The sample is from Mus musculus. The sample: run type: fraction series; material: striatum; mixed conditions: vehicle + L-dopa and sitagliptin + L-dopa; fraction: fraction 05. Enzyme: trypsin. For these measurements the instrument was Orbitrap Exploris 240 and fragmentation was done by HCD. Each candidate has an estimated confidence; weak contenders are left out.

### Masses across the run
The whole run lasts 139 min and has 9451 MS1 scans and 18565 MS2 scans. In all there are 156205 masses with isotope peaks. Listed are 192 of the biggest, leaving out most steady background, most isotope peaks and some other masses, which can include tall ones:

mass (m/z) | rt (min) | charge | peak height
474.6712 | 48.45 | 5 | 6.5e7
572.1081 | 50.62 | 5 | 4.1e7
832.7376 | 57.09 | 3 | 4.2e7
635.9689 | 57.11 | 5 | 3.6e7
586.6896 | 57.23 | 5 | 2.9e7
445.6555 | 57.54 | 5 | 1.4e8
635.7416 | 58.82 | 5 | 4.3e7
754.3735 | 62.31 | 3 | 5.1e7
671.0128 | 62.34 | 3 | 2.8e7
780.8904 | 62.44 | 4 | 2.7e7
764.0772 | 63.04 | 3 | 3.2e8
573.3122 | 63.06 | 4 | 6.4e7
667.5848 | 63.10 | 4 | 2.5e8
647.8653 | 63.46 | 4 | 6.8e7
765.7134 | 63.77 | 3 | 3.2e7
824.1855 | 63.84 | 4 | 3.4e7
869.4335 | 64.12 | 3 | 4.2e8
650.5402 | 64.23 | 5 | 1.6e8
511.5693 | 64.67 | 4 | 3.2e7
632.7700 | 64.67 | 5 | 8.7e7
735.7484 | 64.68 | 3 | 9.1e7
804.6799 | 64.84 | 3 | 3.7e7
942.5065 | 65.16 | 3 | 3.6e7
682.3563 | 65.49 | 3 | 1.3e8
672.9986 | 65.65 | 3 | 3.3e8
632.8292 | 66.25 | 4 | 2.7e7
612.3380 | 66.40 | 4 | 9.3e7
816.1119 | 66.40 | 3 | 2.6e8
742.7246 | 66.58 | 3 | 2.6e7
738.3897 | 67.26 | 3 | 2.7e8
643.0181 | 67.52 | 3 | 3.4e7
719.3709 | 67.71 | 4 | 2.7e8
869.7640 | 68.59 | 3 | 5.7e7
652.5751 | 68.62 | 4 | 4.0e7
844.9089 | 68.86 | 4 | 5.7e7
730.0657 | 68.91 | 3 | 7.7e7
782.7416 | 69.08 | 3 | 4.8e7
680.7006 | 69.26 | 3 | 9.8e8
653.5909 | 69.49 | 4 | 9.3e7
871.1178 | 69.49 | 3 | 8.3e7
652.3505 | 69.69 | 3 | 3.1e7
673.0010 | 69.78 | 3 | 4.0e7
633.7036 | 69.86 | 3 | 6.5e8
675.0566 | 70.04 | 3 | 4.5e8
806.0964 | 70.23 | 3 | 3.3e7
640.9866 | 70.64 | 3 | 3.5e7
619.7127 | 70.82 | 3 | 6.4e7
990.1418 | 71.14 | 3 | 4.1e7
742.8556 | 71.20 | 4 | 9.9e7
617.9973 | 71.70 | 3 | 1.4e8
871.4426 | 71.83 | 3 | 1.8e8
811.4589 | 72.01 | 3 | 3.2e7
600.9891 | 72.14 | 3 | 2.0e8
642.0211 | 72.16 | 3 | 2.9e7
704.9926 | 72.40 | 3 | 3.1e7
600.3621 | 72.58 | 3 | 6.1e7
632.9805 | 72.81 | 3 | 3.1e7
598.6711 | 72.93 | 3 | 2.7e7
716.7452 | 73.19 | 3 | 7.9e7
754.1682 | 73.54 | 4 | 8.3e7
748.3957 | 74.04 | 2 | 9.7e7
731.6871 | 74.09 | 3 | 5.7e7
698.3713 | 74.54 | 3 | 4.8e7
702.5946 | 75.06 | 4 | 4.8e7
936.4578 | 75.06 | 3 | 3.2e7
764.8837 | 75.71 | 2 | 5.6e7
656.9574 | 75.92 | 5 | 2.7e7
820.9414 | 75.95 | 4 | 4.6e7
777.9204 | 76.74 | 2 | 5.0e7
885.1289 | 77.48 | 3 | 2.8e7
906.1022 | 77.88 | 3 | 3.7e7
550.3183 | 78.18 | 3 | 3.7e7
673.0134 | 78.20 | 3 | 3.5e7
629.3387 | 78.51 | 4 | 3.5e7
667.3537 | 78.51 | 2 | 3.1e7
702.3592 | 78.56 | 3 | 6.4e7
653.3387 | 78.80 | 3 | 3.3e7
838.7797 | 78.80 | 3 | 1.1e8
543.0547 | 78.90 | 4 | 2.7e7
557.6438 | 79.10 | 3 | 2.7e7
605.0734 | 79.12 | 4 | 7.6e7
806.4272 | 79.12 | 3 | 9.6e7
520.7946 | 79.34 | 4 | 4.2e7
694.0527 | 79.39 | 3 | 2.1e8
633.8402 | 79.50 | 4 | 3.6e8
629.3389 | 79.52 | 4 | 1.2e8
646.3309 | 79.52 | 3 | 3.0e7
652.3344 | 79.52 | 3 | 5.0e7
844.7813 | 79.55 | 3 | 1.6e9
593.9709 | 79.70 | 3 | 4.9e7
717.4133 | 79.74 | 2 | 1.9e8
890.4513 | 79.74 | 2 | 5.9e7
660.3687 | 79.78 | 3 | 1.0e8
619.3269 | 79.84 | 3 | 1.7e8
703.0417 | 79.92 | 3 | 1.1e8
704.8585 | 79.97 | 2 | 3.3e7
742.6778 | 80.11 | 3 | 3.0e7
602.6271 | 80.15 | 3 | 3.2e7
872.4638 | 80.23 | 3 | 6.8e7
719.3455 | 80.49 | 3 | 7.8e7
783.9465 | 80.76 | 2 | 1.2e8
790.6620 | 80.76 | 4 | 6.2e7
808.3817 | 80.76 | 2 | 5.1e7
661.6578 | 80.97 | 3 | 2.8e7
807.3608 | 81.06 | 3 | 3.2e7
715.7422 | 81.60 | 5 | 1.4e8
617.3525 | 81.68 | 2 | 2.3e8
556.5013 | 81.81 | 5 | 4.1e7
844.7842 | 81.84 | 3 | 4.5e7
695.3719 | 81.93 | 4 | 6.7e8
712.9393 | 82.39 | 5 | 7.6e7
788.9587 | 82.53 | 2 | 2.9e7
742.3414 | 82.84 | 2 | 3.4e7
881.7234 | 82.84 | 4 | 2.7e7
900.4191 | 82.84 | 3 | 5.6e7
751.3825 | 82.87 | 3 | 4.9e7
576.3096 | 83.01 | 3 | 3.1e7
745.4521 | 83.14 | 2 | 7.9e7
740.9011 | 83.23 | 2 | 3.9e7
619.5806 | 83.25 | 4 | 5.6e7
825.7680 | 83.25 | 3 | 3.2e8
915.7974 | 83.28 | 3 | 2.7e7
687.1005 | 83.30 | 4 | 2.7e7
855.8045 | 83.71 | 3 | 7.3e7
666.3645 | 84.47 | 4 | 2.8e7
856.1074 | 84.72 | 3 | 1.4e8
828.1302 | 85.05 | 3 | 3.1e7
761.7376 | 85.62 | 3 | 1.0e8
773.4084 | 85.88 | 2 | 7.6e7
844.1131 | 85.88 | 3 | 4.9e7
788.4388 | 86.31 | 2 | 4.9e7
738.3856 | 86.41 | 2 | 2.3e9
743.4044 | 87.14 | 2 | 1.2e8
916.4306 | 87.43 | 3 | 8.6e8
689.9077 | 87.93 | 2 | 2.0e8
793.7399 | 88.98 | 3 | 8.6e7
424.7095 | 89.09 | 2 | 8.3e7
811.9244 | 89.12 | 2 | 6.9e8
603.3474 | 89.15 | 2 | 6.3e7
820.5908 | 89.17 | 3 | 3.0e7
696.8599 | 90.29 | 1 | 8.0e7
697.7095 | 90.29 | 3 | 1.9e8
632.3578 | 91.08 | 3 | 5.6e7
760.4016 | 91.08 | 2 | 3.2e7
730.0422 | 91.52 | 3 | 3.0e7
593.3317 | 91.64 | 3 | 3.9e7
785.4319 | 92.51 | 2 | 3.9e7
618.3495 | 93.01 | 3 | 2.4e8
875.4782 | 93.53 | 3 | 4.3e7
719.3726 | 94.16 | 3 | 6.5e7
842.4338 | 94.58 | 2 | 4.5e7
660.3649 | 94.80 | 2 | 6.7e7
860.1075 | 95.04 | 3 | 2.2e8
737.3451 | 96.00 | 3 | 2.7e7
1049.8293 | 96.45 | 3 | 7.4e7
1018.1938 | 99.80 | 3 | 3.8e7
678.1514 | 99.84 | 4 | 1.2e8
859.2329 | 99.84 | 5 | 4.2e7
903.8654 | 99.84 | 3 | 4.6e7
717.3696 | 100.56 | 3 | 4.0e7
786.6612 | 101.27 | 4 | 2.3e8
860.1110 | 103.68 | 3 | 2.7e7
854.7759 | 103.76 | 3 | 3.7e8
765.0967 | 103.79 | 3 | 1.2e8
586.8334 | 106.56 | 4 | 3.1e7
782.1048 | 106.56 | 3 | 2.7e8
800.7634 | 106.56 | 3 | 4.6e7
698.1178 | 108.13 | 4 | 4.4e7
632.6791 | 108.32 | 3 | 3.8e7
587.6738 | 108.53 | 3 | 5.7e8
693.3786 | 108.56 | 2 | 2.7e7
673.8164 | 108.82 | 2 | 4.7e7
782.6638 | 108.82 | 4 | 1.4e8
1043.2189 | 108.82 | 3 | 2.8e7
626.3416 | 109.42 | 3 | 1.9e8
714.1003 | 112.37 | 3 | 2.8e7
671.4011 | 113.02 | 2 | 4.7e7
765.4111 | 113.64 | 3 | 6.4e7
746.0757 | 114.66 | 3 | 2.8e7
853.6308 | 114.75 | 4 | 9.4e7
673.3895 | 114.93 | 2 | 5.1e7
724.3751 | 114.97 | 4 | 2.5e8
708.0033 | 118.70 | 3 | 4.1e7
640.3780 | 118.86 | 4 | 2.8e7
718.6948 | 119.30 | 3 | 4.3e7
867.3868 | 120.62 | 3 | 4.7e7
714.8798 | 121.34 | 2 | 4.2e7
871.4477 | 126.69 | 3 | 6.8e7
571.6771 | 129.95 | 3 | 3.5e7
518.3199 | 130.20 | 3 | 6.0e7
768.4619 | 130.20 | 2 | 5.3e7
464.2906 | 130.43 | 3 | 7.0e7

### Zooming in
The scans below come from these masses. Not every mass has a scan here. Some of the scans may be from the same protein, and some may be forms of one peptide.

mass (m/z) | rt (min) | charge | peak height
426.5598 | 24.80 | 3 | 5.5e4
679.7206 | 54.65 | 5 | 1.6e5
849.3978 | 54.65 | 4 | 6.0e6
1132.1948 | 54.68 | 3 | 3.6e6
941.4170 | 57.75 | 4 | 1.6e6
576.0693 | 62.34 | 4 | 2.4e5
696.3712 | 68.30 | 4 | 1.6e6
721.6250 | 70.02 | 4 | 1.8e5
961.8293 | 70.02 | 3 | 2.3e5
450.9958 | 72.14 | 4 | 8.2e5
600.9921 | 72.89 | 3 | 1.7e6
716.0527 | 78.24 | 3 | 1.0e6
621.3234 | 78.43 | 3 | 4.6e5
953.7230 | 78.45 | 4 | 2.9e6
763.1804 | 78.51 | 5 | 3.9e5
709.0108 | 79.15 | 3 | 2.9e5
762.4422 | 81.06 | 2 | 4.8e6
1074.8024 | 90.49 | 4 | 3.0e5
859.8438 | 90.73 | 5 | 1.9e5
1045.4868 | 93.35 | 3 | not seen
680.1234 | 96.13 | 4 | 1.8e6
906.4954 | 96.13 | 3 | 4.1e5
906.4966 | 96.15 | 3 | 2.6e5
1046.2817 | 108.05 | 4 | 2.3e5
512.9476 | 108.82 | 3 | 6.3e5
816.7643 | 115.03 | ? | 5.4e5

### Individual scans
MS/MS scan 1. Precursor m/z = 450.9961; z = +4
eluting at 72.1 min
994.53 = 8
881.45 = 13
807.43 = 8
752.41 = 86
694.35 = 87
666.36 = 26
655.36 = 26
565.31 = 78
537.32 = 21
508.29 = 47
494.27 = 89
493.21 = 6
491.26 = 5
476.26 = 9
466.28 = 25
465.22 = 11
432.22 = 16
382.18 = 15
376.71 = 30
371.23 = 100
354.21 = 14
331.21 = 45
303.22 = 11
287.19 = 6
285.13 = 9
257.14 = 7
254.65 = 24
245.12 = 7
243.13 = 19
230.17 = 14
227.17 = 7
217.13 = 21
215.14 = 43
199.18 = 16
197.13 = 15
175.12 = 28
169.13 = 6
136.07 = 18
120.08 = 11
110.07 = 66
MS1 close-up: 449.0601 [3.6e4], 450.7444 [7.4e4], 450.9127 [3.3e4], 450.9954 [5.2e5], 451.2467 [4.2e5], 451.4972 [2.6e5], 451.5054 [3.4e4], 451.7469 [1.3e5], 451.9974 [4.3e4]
Annotation: 175.12 y(1) +R | 371.23 y(3) +PV | 508.29 y(4) +H | 254.65 y(4)^2 | 655.36 y(5) +F | 752.41 y(6) +P | 376.71 y(6)^2 | 881.45 y(7) +E | 994.53 y(8) +L | 331.21 b(1) +(tmt)-T | 494.27 b(2) +Y | 565.31 b(3) +A | 694.35 b(4) +E | 807.43 b(5) +I | 354.21 y(3)-NH3 | 491.26 y(4)-NH3 | 432.22 y(7)-H2O^2 | 476.26 b(2)-H2O | 303.22 a(1) | 466.28 a(2) | 537.32 a(3) | 666.36 a(4) | 169.13 internal-PV-CO | 197.13 internal-PV | 199.18 internal-IL-CO | 215.14 internal-EI-CO | 217.13 internal-PF-CO | 227.17 internal-IL | 243.13 internal-EI | 245.12 internal-PF | 257.14 internal-FH-CO | 285.13 internal-FH | 382.18 internal-PFH | 110.07 H immonium | 120.08 F immonium | 136.07 Y immonium | 230.17 tag ion
Top hit: (tmt)-TYAEILEPFHPVR (confidence 99%)

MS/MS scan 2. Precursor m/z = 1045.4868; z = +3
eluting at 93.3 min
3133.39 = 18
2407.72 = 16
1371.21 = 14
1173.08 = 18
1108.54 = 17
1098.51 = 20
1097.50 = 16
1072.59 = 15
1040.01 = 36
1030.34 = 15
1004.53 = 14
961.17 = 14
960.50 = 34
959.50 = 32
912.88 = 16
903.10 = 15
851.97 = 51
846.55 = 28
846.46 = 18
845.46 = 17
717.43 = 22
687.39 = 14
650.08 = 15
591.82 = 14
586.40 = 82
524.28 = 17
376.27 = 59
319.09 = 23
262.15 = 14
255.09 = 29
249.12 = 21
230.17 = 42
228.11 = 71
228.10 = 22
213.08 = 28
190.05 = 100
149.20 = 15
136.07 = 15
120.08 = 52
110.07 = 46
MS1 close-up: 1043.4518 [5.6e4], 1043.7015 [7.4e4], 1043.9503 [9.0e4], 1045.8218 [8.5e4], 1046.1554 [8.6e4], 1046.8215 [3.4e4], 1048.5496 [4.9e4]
Annotation: 376.27 y(1) +K(tmt) | 586.40 y(3) +PL | 846.55 y(5) +FL | 851.97 y(12)^2 | 1040.01 y(15)^2 +C(cam)SE | 1108.54 y(16)^2 +H | 190.05 b(1) +(ac)-M(ox) | 319.09 b(2) +E | 255.09 b(2)-CH4SO | 213.08 internal-PD | 110.07 H immonium | 120.08 F immonium | 230.17 tag ion
Top hit: (ac)-M(ox)EFPDLGAHC(cam)SEPSC(cam)QRLDFLPLK(tmt) (confidence 90%)

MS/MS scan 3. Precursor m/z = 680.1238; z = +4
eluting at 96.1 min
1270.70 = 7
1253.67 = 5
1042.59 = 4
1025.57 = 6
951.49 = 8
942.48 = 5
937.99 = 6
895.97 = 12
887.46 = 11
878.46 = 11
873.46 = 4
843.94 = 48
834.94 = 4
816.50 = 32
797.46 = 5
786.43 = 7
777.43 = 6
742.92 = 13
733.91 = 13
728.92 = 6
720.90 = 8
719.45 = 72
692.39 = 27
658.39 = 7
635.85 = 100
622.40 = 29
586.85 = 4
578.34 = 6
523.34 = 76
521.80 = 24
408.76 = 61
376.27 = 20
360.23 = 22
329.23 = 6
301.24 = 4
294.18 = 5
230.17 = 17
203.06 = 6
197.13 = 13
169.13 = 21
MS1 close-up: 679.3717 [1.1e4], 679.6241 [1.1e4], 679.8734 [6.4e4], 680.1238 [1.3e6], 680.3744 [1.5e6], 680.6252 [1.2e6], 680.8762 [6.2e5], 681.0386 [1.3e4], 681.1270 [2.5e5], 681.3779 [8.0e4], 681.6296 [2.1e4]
Annotation: 376.27 y(1) +K(tmt) | 523.34 y(2) +F | 622.40 y(3) +V | 719.45 y(4) +P | 360.23 y(4)^2 | 816.50 y(5) +P | 408.76 y(5)^2 | 329.23 b(1) +(tmt)-V | 658.39 b(4) +SLE | 1042.59 b(7) +RLD | 521.80 b(7)^2 | 578.34 b(8)^2 +L | 1270.70 b(9) +D | 635.85 b(9)^2 | 692.39 b(10)^2 +L | 742.92 b(11)^2 +T | 786.43 b(12)^2 +S | 843.94 b(13)^2 +D | 887.46 b(14)^2 +S | 951.49 b(15)^2 +Q | 797.46 b(5)-NH3 | 1025.57 b(7)-NH3 | 1253.67 b(9)-NH3 | 733.91 b(11)-H2O^2 | 777.43 b(12)-H2O^2 | 834.94 b(13)-H2O^2 | 878.46 b(14)-H2O^2 | 942.48 b(15)-H2O^2 | 301.24 a(1) | 169.13 internal-PV-CO | 197.13 internal-PV | 203.06 internal-SD | 294.18 internal-PPV | 230.17 tag ion
Top hit: (tmt)-VSLERLDLDLTSDSQPPVFK(tmt) (confidence 99%)

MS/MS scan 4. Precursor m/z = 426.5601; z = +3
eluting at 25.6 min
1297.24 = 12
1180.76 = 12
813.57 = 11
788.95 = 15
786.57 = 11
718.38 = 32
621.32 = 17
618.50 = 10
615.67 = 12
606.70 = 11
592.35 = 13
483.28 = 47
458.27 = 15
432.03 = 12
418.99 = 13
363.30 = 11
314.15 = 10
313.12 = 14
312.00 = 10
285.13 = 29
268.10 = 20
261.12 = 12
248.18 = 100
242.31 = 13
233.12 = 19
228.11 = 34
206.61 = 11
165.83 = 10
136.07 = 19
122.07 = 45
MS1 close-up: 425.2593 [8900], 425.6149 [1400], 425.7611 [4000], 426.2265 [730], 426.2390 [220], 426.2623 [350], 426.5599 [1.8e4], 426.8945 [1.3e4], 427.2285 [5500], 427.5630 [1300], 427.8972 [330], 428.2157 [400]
Annotation: 718.38 b(5)
Top hit: (tmt)-GLC(cam)GTAGGISR (confidence 55%); or another sequence or form (confidence 45%)

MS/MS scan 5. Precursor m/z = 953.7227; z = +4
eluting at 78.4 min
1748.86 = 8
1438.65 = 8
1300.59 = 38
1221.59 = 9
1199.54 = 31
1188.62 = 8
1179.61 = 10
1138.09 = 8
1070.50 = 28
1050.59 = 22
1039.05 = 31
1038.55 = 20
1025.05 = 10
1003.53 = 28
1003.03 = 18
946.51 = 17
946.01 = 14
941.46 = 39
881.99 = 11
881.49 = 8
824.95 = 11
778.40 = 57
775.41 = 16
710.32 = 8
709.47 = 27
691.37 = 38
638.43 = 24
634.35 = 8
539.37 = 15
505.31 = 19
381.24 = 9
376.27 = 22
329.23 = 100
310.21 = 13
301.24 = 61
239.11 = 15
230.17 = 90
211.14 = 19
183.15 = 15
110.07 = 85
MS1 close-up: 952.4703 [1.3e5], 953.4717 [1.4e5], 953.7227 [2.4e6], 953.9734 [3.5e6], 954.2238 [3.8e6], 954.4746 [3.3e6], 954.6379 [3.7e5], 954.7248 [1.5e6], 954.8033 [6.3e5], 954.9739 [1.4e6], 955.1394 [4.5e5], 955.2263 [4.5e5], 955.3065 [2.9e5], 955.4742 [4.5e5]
Annotation: 376.27 y(1) +K(tmt) | 505.31 y(2) +E | 634.35 y(3) +E | 691.37 y(4) +G | 778.40 y(5) +S | 941.46 y(6) +Y | 1070.50 y(7) +E | 1199.54 y(8) +E | 1300.59 y(9) +T | 329.23 b(1) +(tmt)-V | 539.37 b(3) +PL | 638.43 b(4) +V | 709.47 b(5) +A | 1050.59 b(8) +PED | 775.41 b(12)^2 | 824.95 b(13)^2 +V | 881.49 b(14)^2 +I | 946.01 b(15)^2 +E | 1003.03 b(16)^2 +N | 1038.55 b(17)^2 +A | 710.32 y(10)-H2O^2 | 1179.61 b(20)-NH3^2 | 301.24 a(1) | 183.15 internal-PL-CO | 211.14 internal-PL | 239.11 internal-TH | 310.21 internal-PLV | 381.24 internal-PLVA | 110.07 H immonium | 230.17 tag ion | 881.99 b(14)^2+i | 946.51 b(15)^2+i | 1003.53 b(16)^2+i | 1039.05 b(17)^2+i
Top hit: (tmt)-VPLVAPEDLRDDVIENAPTTHTEEYSGEEK(tmt) (confidence 99%)

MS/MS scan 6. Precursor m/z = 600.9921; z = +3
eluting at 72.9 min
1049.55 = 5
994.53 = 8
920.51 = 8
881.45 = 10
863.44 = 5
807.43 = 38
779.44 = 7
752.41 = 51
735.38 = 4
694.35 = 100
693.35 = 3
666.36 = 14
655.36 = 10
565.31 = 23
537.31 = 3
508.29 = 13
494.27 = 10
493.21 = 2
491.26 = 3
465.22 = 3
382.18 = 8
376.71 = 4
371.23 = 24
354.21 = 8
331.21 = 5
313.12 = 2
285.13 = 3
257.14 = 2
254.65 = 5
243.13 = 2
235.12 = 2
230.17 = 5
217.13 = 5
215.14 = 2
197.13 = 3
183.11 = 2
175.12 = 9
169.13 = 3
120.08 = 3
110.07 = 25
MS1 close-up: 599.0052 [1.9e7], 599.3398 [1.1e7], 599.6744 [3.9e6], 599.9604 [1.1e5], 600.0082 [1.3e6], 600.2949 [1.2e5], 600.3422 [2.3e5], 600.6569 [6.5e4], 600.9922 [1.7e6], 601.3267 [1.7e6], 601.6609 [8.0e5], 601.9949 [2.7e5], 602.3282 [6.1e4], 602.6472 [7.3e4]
The same neutral mass as scan 1, in a different charge state. The peaks in common include that scan's y(3), y(4), y(4)^2, y(5), y(6), y(6)^2, y(7) and y(8).
Annotation: 175.12 y(1) +R | 371.23 y(3) +PV | 508.29 y(4) +H | 254.65 y(4)^2 | 655.36 y(5) +F | 752.41 y(6) +P | 376.71 y(6)^2 | 881.45 y(7) +E | 994.53 y(8) +L | 331.21 b(1) +(tmt)-T | 494.27 b(2) +Y | 565.31 b(3) +A | 694.35 b(4) +E | 807.43 b(5) +I | 920.51 b(6) +L | 1049.55 b(7) +E | 354.21 y(3)-NH3 | 491.26 y(4)-NH3 | 735.38 y(6)-NH3 | 863.44 y(7)-H2O | 537.31 a(3) | 666.36 a(4) | 779.44 a(5) | 169.13 internal-PV-CO | 197.13 internal-PV | 215.14 internal-EI-CO | 235.12 internal-HP | 243.13 internal-EI | 257.14 internal-FH-CO | 285.13 internal-FH | 382.18 internal-PFH | 110.07 H immonium | 120.08 F immonium | 230.17 tag ion
Top hit: (tmt)-TYAEILEPFHPVR (confidence 99%)

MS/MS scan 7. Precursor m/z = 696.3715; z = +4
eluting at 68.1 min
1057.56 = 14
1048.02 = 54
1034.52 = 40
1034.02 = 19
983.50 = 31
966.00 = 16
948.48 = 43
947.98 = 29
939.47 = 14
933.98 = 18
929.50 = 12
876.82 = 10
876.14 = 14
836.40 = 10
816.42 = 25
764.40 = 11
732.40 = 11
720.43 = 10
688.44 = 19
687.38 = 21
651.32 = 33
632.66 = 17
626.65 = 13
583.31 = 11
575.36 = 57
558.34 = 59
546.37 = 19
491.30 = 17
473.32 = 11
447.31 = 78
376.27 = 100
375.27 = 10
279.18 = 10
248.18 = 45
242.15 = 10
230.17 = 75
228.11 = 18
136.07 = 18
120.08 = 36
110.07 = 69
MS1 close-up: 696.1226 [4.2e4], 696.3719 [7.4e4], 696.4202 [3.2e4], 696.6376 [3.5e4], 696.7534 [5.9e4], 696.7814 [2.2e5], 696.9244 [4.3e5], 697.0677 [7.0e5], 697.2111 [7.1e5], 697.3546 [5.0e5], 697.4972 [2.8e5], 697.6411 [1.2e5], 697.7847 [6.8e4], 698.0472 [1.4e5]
Annotation: 376.27 y(1) +K(tmt) | 447.31 y(2) +A | 575.36 y(3) +Q | 688.44 y(4) +I | 558.34 b(3) +(tmt)-SIQ | 687.38 b(4) +E | 816.42 b(5) +E | 929.50 b(6) +L | 1057.56 b(7) +Q | 732.40 b(10)^2 +HLR | 947.98 b(14)^2 | 983.50 b(15)^2 +A | 1048.02 b(16)^2 +E | 939.47 b(14)-NH3^2 | 242.15 internal-IQ | 110.07 H immonium | 230.17 tag ion | 948.48 b(14)^2+i
Top hit: (tmt)-SIQEELQHLRQSSEAEIQAK(tmt) (confidence 99%)

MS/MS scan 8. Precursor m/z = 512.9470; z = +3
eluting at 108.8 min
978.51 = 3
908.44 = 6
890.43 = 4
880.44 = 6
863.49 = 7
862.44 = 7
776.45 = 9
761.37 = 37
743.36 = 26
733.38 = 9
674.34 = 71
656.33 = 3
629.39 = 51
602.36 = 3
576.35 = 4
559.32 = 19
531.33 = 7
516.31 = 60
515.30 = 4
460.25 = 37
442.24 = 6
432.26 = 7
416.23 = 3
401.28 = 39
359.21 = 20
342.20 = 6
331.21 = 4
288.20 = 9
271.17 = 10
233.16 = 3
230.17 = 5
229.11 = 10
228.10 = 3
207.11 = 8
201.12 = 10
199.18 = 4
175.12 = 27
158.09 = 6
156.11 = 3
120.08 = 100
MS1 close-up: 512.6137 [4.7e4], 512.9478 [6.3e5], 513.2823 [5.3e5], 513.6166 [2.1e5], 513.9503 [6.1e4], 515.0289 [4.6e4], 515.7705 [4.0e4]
Annotation: 175.12 y(1) +R | 288.20 y(2) +L | 401.28 y(3) +L | 516.31 y(4) +D | 629.39 y(5) +L | 776.45 y(6) +F | 863.49 y(7) +S | 978.51 y(8) +D | 359.21 b(1) +(tmt)-E | 460.25 b(2) +T | 559.32 b(3) +V | 674.34 b(4) +D | 761.37 b(5) +S | 908.44 b(6) +F | 158.09 y(1)-NH3 | 271.17 y(2)-NH3 | 442.24 b(2)-H2O | 656.33 b(4)-H2O | 743.36 b(5)-H2O | 890.43 b(6)-H2O | 331.21 a(1) | 432.26 a(2) | 531.33 a(3) | 733.38 a(5) | 880.44 a(6) | 201.12 internal-TV | 229.11 internal-LD | 342.20 internal-LDL | 120.08 F immonium | 230.17 tag ion
Top hit: (tmt)-ETVDSFLDLLR (confidence 99%)

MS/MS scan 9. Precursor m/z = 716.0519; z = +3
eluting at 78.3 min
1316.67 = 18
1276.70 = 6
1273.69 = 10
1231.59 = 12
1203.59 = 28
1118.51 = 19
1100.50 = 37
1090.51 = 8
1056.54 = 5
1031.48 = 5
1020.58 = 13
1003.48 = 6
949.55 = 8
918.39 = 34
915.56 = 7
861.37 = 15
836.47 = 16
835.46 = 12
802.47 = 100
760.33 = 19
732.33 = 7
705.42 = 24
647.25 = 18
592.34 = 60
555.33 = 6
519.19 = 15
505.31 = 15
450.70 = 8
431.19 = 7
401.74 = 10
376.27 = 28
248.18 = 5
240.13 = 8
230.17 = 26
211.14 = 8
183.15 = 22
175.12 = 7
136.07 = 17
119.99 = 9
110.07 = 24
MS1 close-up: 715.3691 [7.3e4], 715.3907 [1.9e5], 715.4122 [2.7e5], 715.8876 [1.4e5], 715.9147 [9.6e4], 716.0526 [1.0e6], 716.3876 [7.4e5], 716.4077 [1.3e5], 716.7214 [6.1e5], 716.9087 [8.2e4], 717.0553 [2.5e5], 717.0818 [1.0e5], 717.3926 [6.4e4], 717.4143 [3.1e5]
Annotation: 376.27 y(1) +K(tmt) | 505.31 y(2) +E | 592.34 y(3) +S | 705.42 y(4) +L | 802.47 y(5) +P | 401.74 y(5)^2 | 915.56 y(6) +L | 519.19 b(4) | 647.25 b(5) +Q | 760.33 b(6) +L | 861.37 b(7) +T | 431.19 b(7)^2 | 918.39 b(8) +G | 1031.48 b(9) +L | 1118.51 b(10) +S | 1231.59 b(11) +L | 450.70 b(8)-H2O^2 | 1100.50 b(10)-H2O | 732.33 a(6) | 1003.48 a(9) | 1090.51 a(10) | 1203.59 a(11) | 183.15 internal-LP-CO | 211.14 internal-LP | 230.17 tag ion
Top hit: C(cam)RSDQLTGLSLLPLSEK(tmt) (confidence 99%)

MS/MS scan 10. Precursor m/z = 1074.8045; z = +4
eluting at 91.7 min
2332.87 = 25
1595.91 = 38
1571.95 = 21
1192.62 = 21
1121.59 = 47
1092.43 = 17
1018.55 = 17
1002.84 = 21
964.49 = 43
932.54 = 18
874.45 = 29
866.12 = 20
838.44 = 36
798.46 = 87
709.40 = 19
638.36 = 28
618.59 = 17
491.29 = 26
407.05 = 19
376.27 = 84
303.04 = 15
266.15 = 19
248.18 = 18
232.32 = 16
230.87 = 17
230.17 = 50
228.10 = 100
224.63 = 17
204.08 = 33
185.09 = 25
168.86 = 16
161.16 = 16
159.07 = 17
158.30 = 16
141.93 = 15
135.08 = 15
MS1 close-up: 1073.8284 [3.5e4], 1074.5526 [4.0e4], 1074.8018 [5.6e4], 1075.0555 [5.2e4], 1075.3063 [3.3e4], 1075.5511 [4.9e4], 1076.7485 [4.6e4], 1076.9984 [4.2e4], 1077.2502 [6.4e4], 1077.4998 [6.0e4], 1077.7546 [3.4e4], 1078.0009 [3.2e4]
Annotation: 376.27 y(1) +K(tmt) | 491.29 y(2) +D | 638.36 y(3) +F | 709.40 y(4) +A | 838.44 y(5) +E | 1121.59 y(8) +PSV | 1192.62 y(9) +A | 1595.91 b(13) | 798.46 b(13)^2 | 230.17 tag ion
Top hit: (tmt)-AVIRLEQLSAGLDGPPRGC(cam)GEVNGVN(deam)GGVAPSVEAFDK(tmt) via the M+1 peak (confidence 30%); or (tmt)-AVIRLEQLSAGLDGPPRGC(cam)GEVN(deam)GVNGGVAPSVEAFDK(tmt) via the M+1 peak (confidence 30%); or another sequence or form (confidence 40%)

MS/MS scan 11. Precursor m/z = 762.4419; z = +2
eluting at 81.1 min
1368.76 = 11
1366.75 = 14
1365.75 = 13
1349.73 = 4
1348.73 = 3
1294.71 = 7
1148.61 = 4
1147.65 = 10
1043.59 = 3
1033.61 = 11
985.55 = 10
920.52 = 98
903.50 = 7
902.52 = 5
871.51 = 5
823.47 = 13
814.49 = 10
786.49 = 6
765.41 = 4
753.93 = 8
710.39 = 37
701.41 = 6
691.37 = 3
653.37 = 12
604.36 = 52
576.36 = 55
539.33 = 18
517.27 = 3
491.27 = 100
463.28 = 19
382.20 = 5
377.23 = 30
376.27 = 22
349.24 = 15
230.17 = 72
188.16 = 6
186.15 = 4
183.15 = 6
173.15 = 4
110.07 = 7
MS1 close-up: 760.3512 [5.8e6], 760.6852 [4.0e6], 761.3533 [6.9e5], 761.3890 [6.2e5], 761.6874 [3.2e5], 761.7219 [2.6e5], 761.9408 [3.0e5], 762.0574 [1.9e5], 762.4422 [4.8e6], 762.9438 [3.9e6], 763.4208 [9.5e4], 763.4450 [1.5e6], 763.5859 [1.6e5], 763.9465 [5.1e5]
Annotation: 376.27 y(1) +K(tmt) | 539.33 y(2) +Y | 653.37 y(3) +N | 710.39 y(4) +G | 823.47 y(5) +L | 920.52 y(6) +P | 1033.61 y(7) +L | 1147.65 y(8) +N | 377.23 b(1) +(tmt)-F | 491.27 b(2) +N | 604.36 b(3) +L | 701.41 b(4) +P | 814.49 b(5) +L | 871.51 b(6) +G | 985.55 b(7) +N | 1148.61 b(8) +Y | 903.50 y(6)-NH3 | 349.24 a(1) | 463.28 a(2) | 576.36 a(3) | 786.49 a(5) | 753.93 precursor-NH3^2 | 382.20 internal-PLGN | 230.17 tag ion
Top hit: (tmt)-FNLPLGNYK(tmt) (confidence 99%)

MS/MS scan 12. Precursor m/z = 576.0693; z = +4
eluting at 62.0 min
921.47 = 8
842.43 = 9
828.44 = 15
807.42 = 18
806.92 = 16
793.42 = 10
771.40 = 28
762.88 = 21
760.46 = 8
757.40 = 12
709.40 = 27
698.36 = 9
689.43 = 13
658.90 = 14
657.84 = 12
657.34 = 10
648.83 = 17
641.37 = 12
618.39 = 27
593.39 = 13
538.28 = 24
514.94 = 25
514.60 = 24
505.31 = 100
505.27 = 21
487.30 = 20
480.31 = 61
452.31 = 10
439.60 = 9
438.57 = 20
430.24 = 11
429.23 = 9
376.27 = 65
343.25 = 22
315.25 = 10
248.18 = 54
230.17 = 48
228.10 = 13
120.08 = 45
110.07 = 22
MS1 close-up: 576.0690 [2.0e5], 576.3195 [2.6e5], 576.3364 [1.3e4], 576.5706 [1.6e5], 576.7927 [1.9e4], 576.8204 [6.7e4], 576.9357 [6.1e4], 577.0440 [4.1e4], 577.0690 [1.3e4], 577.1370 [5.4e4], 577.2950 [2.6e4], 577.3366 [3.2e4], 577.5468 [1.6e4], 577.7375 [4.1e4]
Annotation: 376.27 y(1) +K(tmt) | 505.31 y(2) +E | 618.39 y(3) +L | 689.43 y(4) +A | 760.46 y(5) +A | 430.24 b(2) +(tmt)-AE | 657.34 b(9)^2 | 438.57 b(9)^3 | 771.40 b(11)^2 +VE | 514.60 b(11)^3 | 806.92 b(12)^2 +A | 538.28 b(12)^3 | 842.43 b(13)^2 +A | 487.30 y(2)-H2O | 698.36 b(4)-NH3 | 648.83 b(9)-NH3^2 | 762.88 b(11)-NH3^2 | 230.17 tag ion | 514.94 b(11)^3+i | 657.84 b(9)^2+i | 807.42 b(12)^2+i
Top hit: (tmt)-AEERERLAEVEAALEK(tmt) (confidence 90%)

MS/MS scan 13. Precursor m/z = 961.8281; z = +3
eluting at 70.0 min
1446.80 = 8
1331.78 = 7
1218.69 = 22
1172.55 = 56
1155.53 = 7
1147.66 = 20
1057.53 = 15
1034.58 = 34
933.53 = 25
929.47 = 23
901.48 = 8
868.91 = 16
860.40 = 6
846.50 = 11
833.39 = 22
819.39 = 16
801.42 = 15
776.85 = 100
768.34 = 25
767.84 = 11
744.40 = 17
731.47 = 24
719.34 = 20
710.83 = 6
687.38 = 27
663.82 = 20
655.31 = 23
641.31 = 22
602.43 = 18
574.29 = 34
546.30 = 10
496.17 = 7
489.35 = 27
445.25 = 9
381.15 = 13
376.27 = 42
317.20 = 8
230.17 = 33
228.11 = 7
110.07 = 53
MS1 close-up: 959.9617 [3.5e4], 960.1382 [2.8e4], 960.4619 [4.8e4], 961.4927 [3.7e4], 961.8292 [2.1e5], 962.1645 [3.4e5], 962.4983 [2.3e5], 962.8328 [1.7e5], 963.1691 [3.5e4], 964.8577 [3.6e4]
Annotation: 376.27 y(1) +K(tmt) | 489.35 y(2) +L | 602.43 y(3) +L | 731.47 y(4) +E | 846.50 y(5) +D | 933.53 y(6) +S | 1034.58 y(7) +T | 1147.66 y(8) +L | 1218.69 y(9) +A | 1331.78 y(10) +L | 1446.80 y(11) +D | 317.20 b(1) +(tmt)-S | 445.25 b(2) +Q | 574.29 b(3) +E | 687.38 b(4) +L | 744.40 b(5) +G | 801.42 b(6) +G | 929.47 b(7) +Q | 1057.53 b(8) +Q | 1172.55 b(9) +D | 655.31 b(10)^2 +H | 719.34 b(11)^2 +Q | 776.85 b(12)^2 +D | 833.39 b(13)^2 +L | 868.91 b(14)^2 +A | 1155.53 b(9)-NH3 | 710.83 b(11)-NH3^2 | 767.84 b(12)-H2O^2 | 768.34 b(12)-NH3^2 | 860.40 b(14)-NH3^2 | 546.30 a(3) | 901.48 a(7) | 381.15 internal-QDH | 496.17 internal-DHQD | 110.07 H immonium | 230.17 tag ion
Top hit: (tmt)-SQELGGQQDHQDLALTSDELLK(tmt) (confidence 99%)

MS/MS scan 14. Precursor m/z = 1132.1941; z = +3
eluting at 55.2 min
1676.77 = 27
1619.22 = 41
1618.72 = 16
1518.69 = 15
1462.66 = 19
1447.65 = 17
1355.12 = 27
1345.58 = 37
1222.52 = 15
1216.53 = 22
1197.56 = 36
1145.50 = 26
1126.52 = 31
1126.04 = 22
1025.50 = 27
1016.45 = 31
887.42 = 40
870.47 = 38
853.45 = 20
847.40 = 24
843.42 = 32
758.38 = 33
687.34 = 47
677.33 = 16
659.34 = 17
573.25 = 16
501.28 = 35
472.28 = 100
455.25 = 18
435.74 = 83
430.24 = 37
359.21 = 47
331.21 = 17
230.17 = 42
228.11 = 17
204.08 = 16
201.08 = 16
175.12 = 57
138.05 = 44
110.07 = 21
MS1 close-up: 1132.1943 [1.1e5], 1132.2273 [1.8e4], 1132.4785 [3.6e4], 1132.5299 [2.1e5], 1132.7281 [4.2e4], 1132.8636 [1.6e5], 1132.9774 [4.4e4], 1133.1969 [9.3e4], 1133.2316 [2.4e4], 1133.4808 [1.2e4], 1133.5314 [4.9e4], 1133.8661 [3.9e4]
Annotation: 175.12 y(1) +R | 472.28 y(4) +PSL | 843.42 y(8) | 1197.56 y(12) | 677.33 y(13)^2 +R | 847.40 y(17)^2 | 1025.50 y(21)^2 | 1447.65 y(29)^2 | 1518.69 y(31)^2 +AA | 359.21 b(1) +(tmt)-E | 430.24 b(2) +A | 501.28 b(3) +A | 687.34 b(5) +GE | 758.38 b(6) +A | 887.42 b(7) +E | 1016.45 b(8) +E | 1145.50 b(9) +E | 1216.53 b(10) +A | 1345.58 b(11) +E | 455.25 y(4)-NH3 | 1676.77 y(17)-NH3 | 331.21 a(1) | 659.34 a(5) | 1126.52 precursor-NH3^3 | 201.08 internal-EA | 230.17 tag ion
Top hit: (tmt)-EAAGEAEEEAELGSVPGGERPAGEGQGEPSLR (confidence 90%)

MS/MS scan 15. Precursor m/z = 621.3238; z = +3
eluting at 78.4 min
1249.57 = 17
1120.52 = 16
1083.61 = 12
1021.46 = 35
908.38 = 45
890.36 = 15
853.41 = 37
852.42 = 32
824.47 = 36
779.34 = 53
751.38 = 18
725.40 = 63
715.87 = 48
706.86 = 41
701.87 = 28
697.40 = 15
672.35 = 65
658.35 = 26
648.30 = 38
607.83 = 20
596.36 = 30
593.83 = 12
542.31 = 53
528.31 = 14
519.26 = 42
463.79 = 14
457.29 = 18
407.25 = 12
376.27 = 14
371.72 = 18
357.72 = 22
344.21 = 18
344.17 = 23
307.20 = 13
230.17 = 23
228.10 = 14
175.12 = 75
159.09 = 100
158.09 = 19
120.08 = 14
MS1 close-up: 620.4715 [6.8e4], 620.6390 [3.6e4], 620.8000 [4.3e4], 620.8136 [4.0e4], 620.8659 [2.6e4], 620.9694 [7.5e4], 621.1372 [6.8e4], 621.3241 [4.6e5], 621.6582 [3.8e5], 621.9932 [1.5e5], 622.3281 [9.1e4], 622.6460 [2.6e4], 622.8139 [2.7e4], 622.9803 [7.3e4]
Annotation: 175.12 y(1) +R | 519.26 y(4) +SAW | 648.30 y(5) +E | 779.34 y(6) +M | 908.38 y(7) +E | 1021.46 y(8) +L | 1120.52 y(9) +V | 1249.57 y(10) +E | 344.21 b(1) +(tmt)-N | 457.29 b(2) +L | 307.20 b(3)^2 +R | 371.72 b(4)^2 +E | 1083.61 b(7) +VLE | 542.31 b(7)^2 | 607.83 b(8)^2 +M | 672.35 b(9)^2 +E | 715.87 b(10)^2 +S | 751.38 b(11)^2 +A | 158.09 y(1)-NH3 | 344.17 y(2)-NH3 | 890.36 y(7)-H2O | 596.36 b(3)-NH3 | 725.40 b(4)-NH3 | 824.47 b(5)-NH3 | 706.86 b(10)-H2O^2 | 159.09 W immonium | 230.17 tag ion
Top hit: (tmt)-NLREVLEMESAWR (confidence 99%)

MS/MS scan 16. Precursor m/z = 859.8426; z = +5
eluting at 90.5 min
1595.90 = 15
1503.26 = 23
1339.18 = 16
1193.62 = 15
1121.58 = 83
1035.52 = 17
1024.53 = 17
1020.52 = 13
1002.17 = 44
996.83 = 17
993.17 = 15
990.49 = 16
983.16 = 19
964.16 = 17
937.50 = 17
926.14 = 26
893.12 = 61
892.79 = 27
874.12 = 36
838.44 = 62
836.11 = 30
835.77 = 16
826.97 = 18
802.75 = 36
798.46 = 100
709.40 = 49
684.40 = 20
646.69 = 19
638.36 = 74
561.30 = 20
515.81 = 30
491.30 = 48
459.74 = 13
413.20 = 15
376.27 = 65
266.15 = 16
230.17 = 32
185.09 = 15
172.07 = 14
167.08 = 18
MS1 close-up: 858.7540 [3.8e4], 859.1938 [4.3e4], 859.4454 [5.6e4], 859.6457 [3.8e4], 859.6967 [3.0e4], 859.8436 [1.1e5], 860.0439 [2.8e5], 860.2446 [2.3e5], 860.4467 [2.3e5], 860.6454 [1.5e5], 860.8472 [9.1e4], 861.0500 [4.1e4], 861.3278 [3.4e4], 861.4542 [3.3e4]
Annotation: 376.27 y(1) +K(tmt) | 491.30 y(2) +D | 638.36 y(3) +F | 709.40 y(4) +A | 838.44 y(5) +E | 937.50 y(6) +V | 1024.53 y(7) +S | 1121.58 y(8) +P | 561.30 y(8)^2 | 684.40 b(11)^2 | 1595.90 b(13) +LD | 798.46 b(13)^2 | 826.97 b(14)^2 +G | 802.75 b(21)^3 | 835.77 b(22)^3 +V | 874.12 b(23)^3 +N(deam) | 1339.18 b(24)^2 +G | 893.12 b(24)^3 | 926.14 b(25)^3 +V | 964.16 b(26)^3 +N | 983.16 b(27)^3 +G | 1002.17 b(28)^3 +G | 167.08 internal-PS-H2O | 172.07 internal-NG | 185.09 internal-PS | 413.20 internal-PSVE | 230.17 tag ion | 836.11 b(22)^3+i
Top hit: (tmt)-AVIRLEQLSAGLDGPPRGC(cam)GEVN(deam)GVNGGVAPSVEAFDK(tmt) (confidence 55%); or (tmt)-AVIRLEQLSAGLDGPPRGC(cam)GEVNGVN(deam)GGVAPSVEAFDK(tmt) (confidence 15%); or (tmt)-AVIRLEQLSAGLDGPPR(cit)GC(cam)GEVNGVNGGVAPSVEAFDK(tmt) (confidence 15%); or another sequence or form (confidence 15%)
These differ only in where the modification sits.

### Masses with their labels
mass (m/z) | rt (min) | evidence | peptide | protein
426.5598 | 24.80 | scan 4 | (tmt)-GLC(cam)GTAGGISR (uncertain) | -
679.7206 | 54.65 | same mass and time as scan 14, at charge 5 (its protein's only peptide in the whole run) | (tmt)-EAAGEAEEEAELGSVPGGERPAGEGQGEPSLR | Camsap3 (rests on one peptide)
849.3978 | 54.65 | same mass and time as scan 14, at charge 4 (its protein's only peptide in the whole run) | (tmt)-EAAGEAEEEAELGSVPGGERPAGEGQGEPSLR | Camsap3 (rests on one peptide)
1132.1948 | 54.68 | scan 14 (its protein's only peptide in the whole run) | (tmt)-EAAGEAEEEAELGSVPGGERPAGEGQGEPSLR | Camsap3 (rests on one peptide)
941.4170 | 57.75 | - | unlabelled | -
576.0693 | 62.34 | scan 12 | (tmt)-AEERERLAEVEAALEK(tmt) | Plec
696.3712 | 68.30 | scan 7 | (tmt)-SIQEELQHLRQSSEAEIQAK(tmt) | Plec
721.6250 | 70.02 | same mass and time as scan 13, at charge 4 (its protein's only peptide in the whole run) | (tmt)-SQELGGQQDHQDLALTSDELLK(tmt) | Mast2 (rests on one peptide)
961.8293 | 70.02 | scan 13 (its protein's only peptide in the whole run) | (tmt)-SQELGGQQDHQDLALTSDELLK(tmt) | Mast2 (rests on one peptide)
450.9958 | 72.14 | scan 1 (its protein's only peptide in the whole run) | (tmt)-TYAEILEPFHPVR | Ndufc2 (rests on one peptide)
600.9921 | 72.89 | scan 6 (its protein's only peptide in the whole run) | (tmt)-TYAEILEPFHPVR | Ndufc2 (rests on one peptide)
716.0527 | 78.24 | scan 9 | C(cam)RSDQLTGLSLLPLSEK(tmt) | Plec
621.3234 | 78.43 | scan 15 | (tmt)-NLREVLEMESAWR | Plec
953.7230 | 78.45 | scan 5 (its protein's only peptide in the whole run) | (tmt)-VPLVAPEDLRDDVIENAPTTHTEEYSGEEK(tmt) | a variant or close relative of Prmt5 (rests on one peptide)
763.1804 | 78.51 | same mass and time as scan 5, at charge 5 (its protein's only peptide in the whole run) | (tmt)-VPLVAPEDLRDDVIENAPTTHTEEYSGEEK(tmt) | a variant or close relative of Prmt5 (rests on one peptide)
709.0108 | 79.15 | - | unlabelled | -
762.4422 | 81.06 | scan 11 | (tmt)-FNLPLGNYK(tmt) | Fgf1
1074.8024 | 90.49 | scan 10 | (tmt)-AVIRLEQLSAGLDGPPRGC(cam)GEVNGVN(deam)GGVAPSVEAFDK(tmt) via the M+1 peak (only a guess) | Cap2, if the peptide is right
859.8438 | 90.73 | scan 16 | (tmt)-AVIRLEQLSAGLDGPPRGC(cam)GEVN(deam)GVNGGVAPSVEAFDK(tmt) (site uncertain) | Cap2
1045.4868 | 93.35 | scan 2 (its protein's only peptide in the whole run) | (ac)-M(ox)EFPDLGAHC(cam)SEPSC(cam)QRLDFLPLK(tmt) | Zfand2b (rests on one peptide)
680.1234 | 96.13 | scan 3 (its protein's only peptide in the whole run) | (tmt)-VSLERLDLDLTSDSQPPVFK(tmt) | Trim28 (rests on one peptide)
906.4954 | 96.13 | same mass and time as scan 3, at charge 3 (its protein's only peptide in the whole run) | (tmt)-VSLERLDLDLTSDSQPPVFK(tmt) | Trim28 (rests on one peptide)
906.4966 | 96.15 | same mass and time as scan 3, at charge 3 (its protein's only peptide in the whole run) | (tmt)-VSLERLDLDLTSDSQPPVFK(tmt) | Trim28 (rests on one peptide)
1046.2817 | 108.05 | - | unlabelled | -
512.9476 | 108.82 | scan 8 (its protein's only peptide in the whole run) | (tmt)-ETVDSFLDLLR | Slc1a4 (rests on one peptide)
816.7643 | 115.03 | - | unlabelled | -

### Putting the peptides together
- Scans 7, 9, 12 and 15: 4 peptides of Plectin (Plec, Q9QXS1). These scans cover residues 1501-1516, 1562-1581, 3343-3359 and 3816-3828 of its 4691 residues.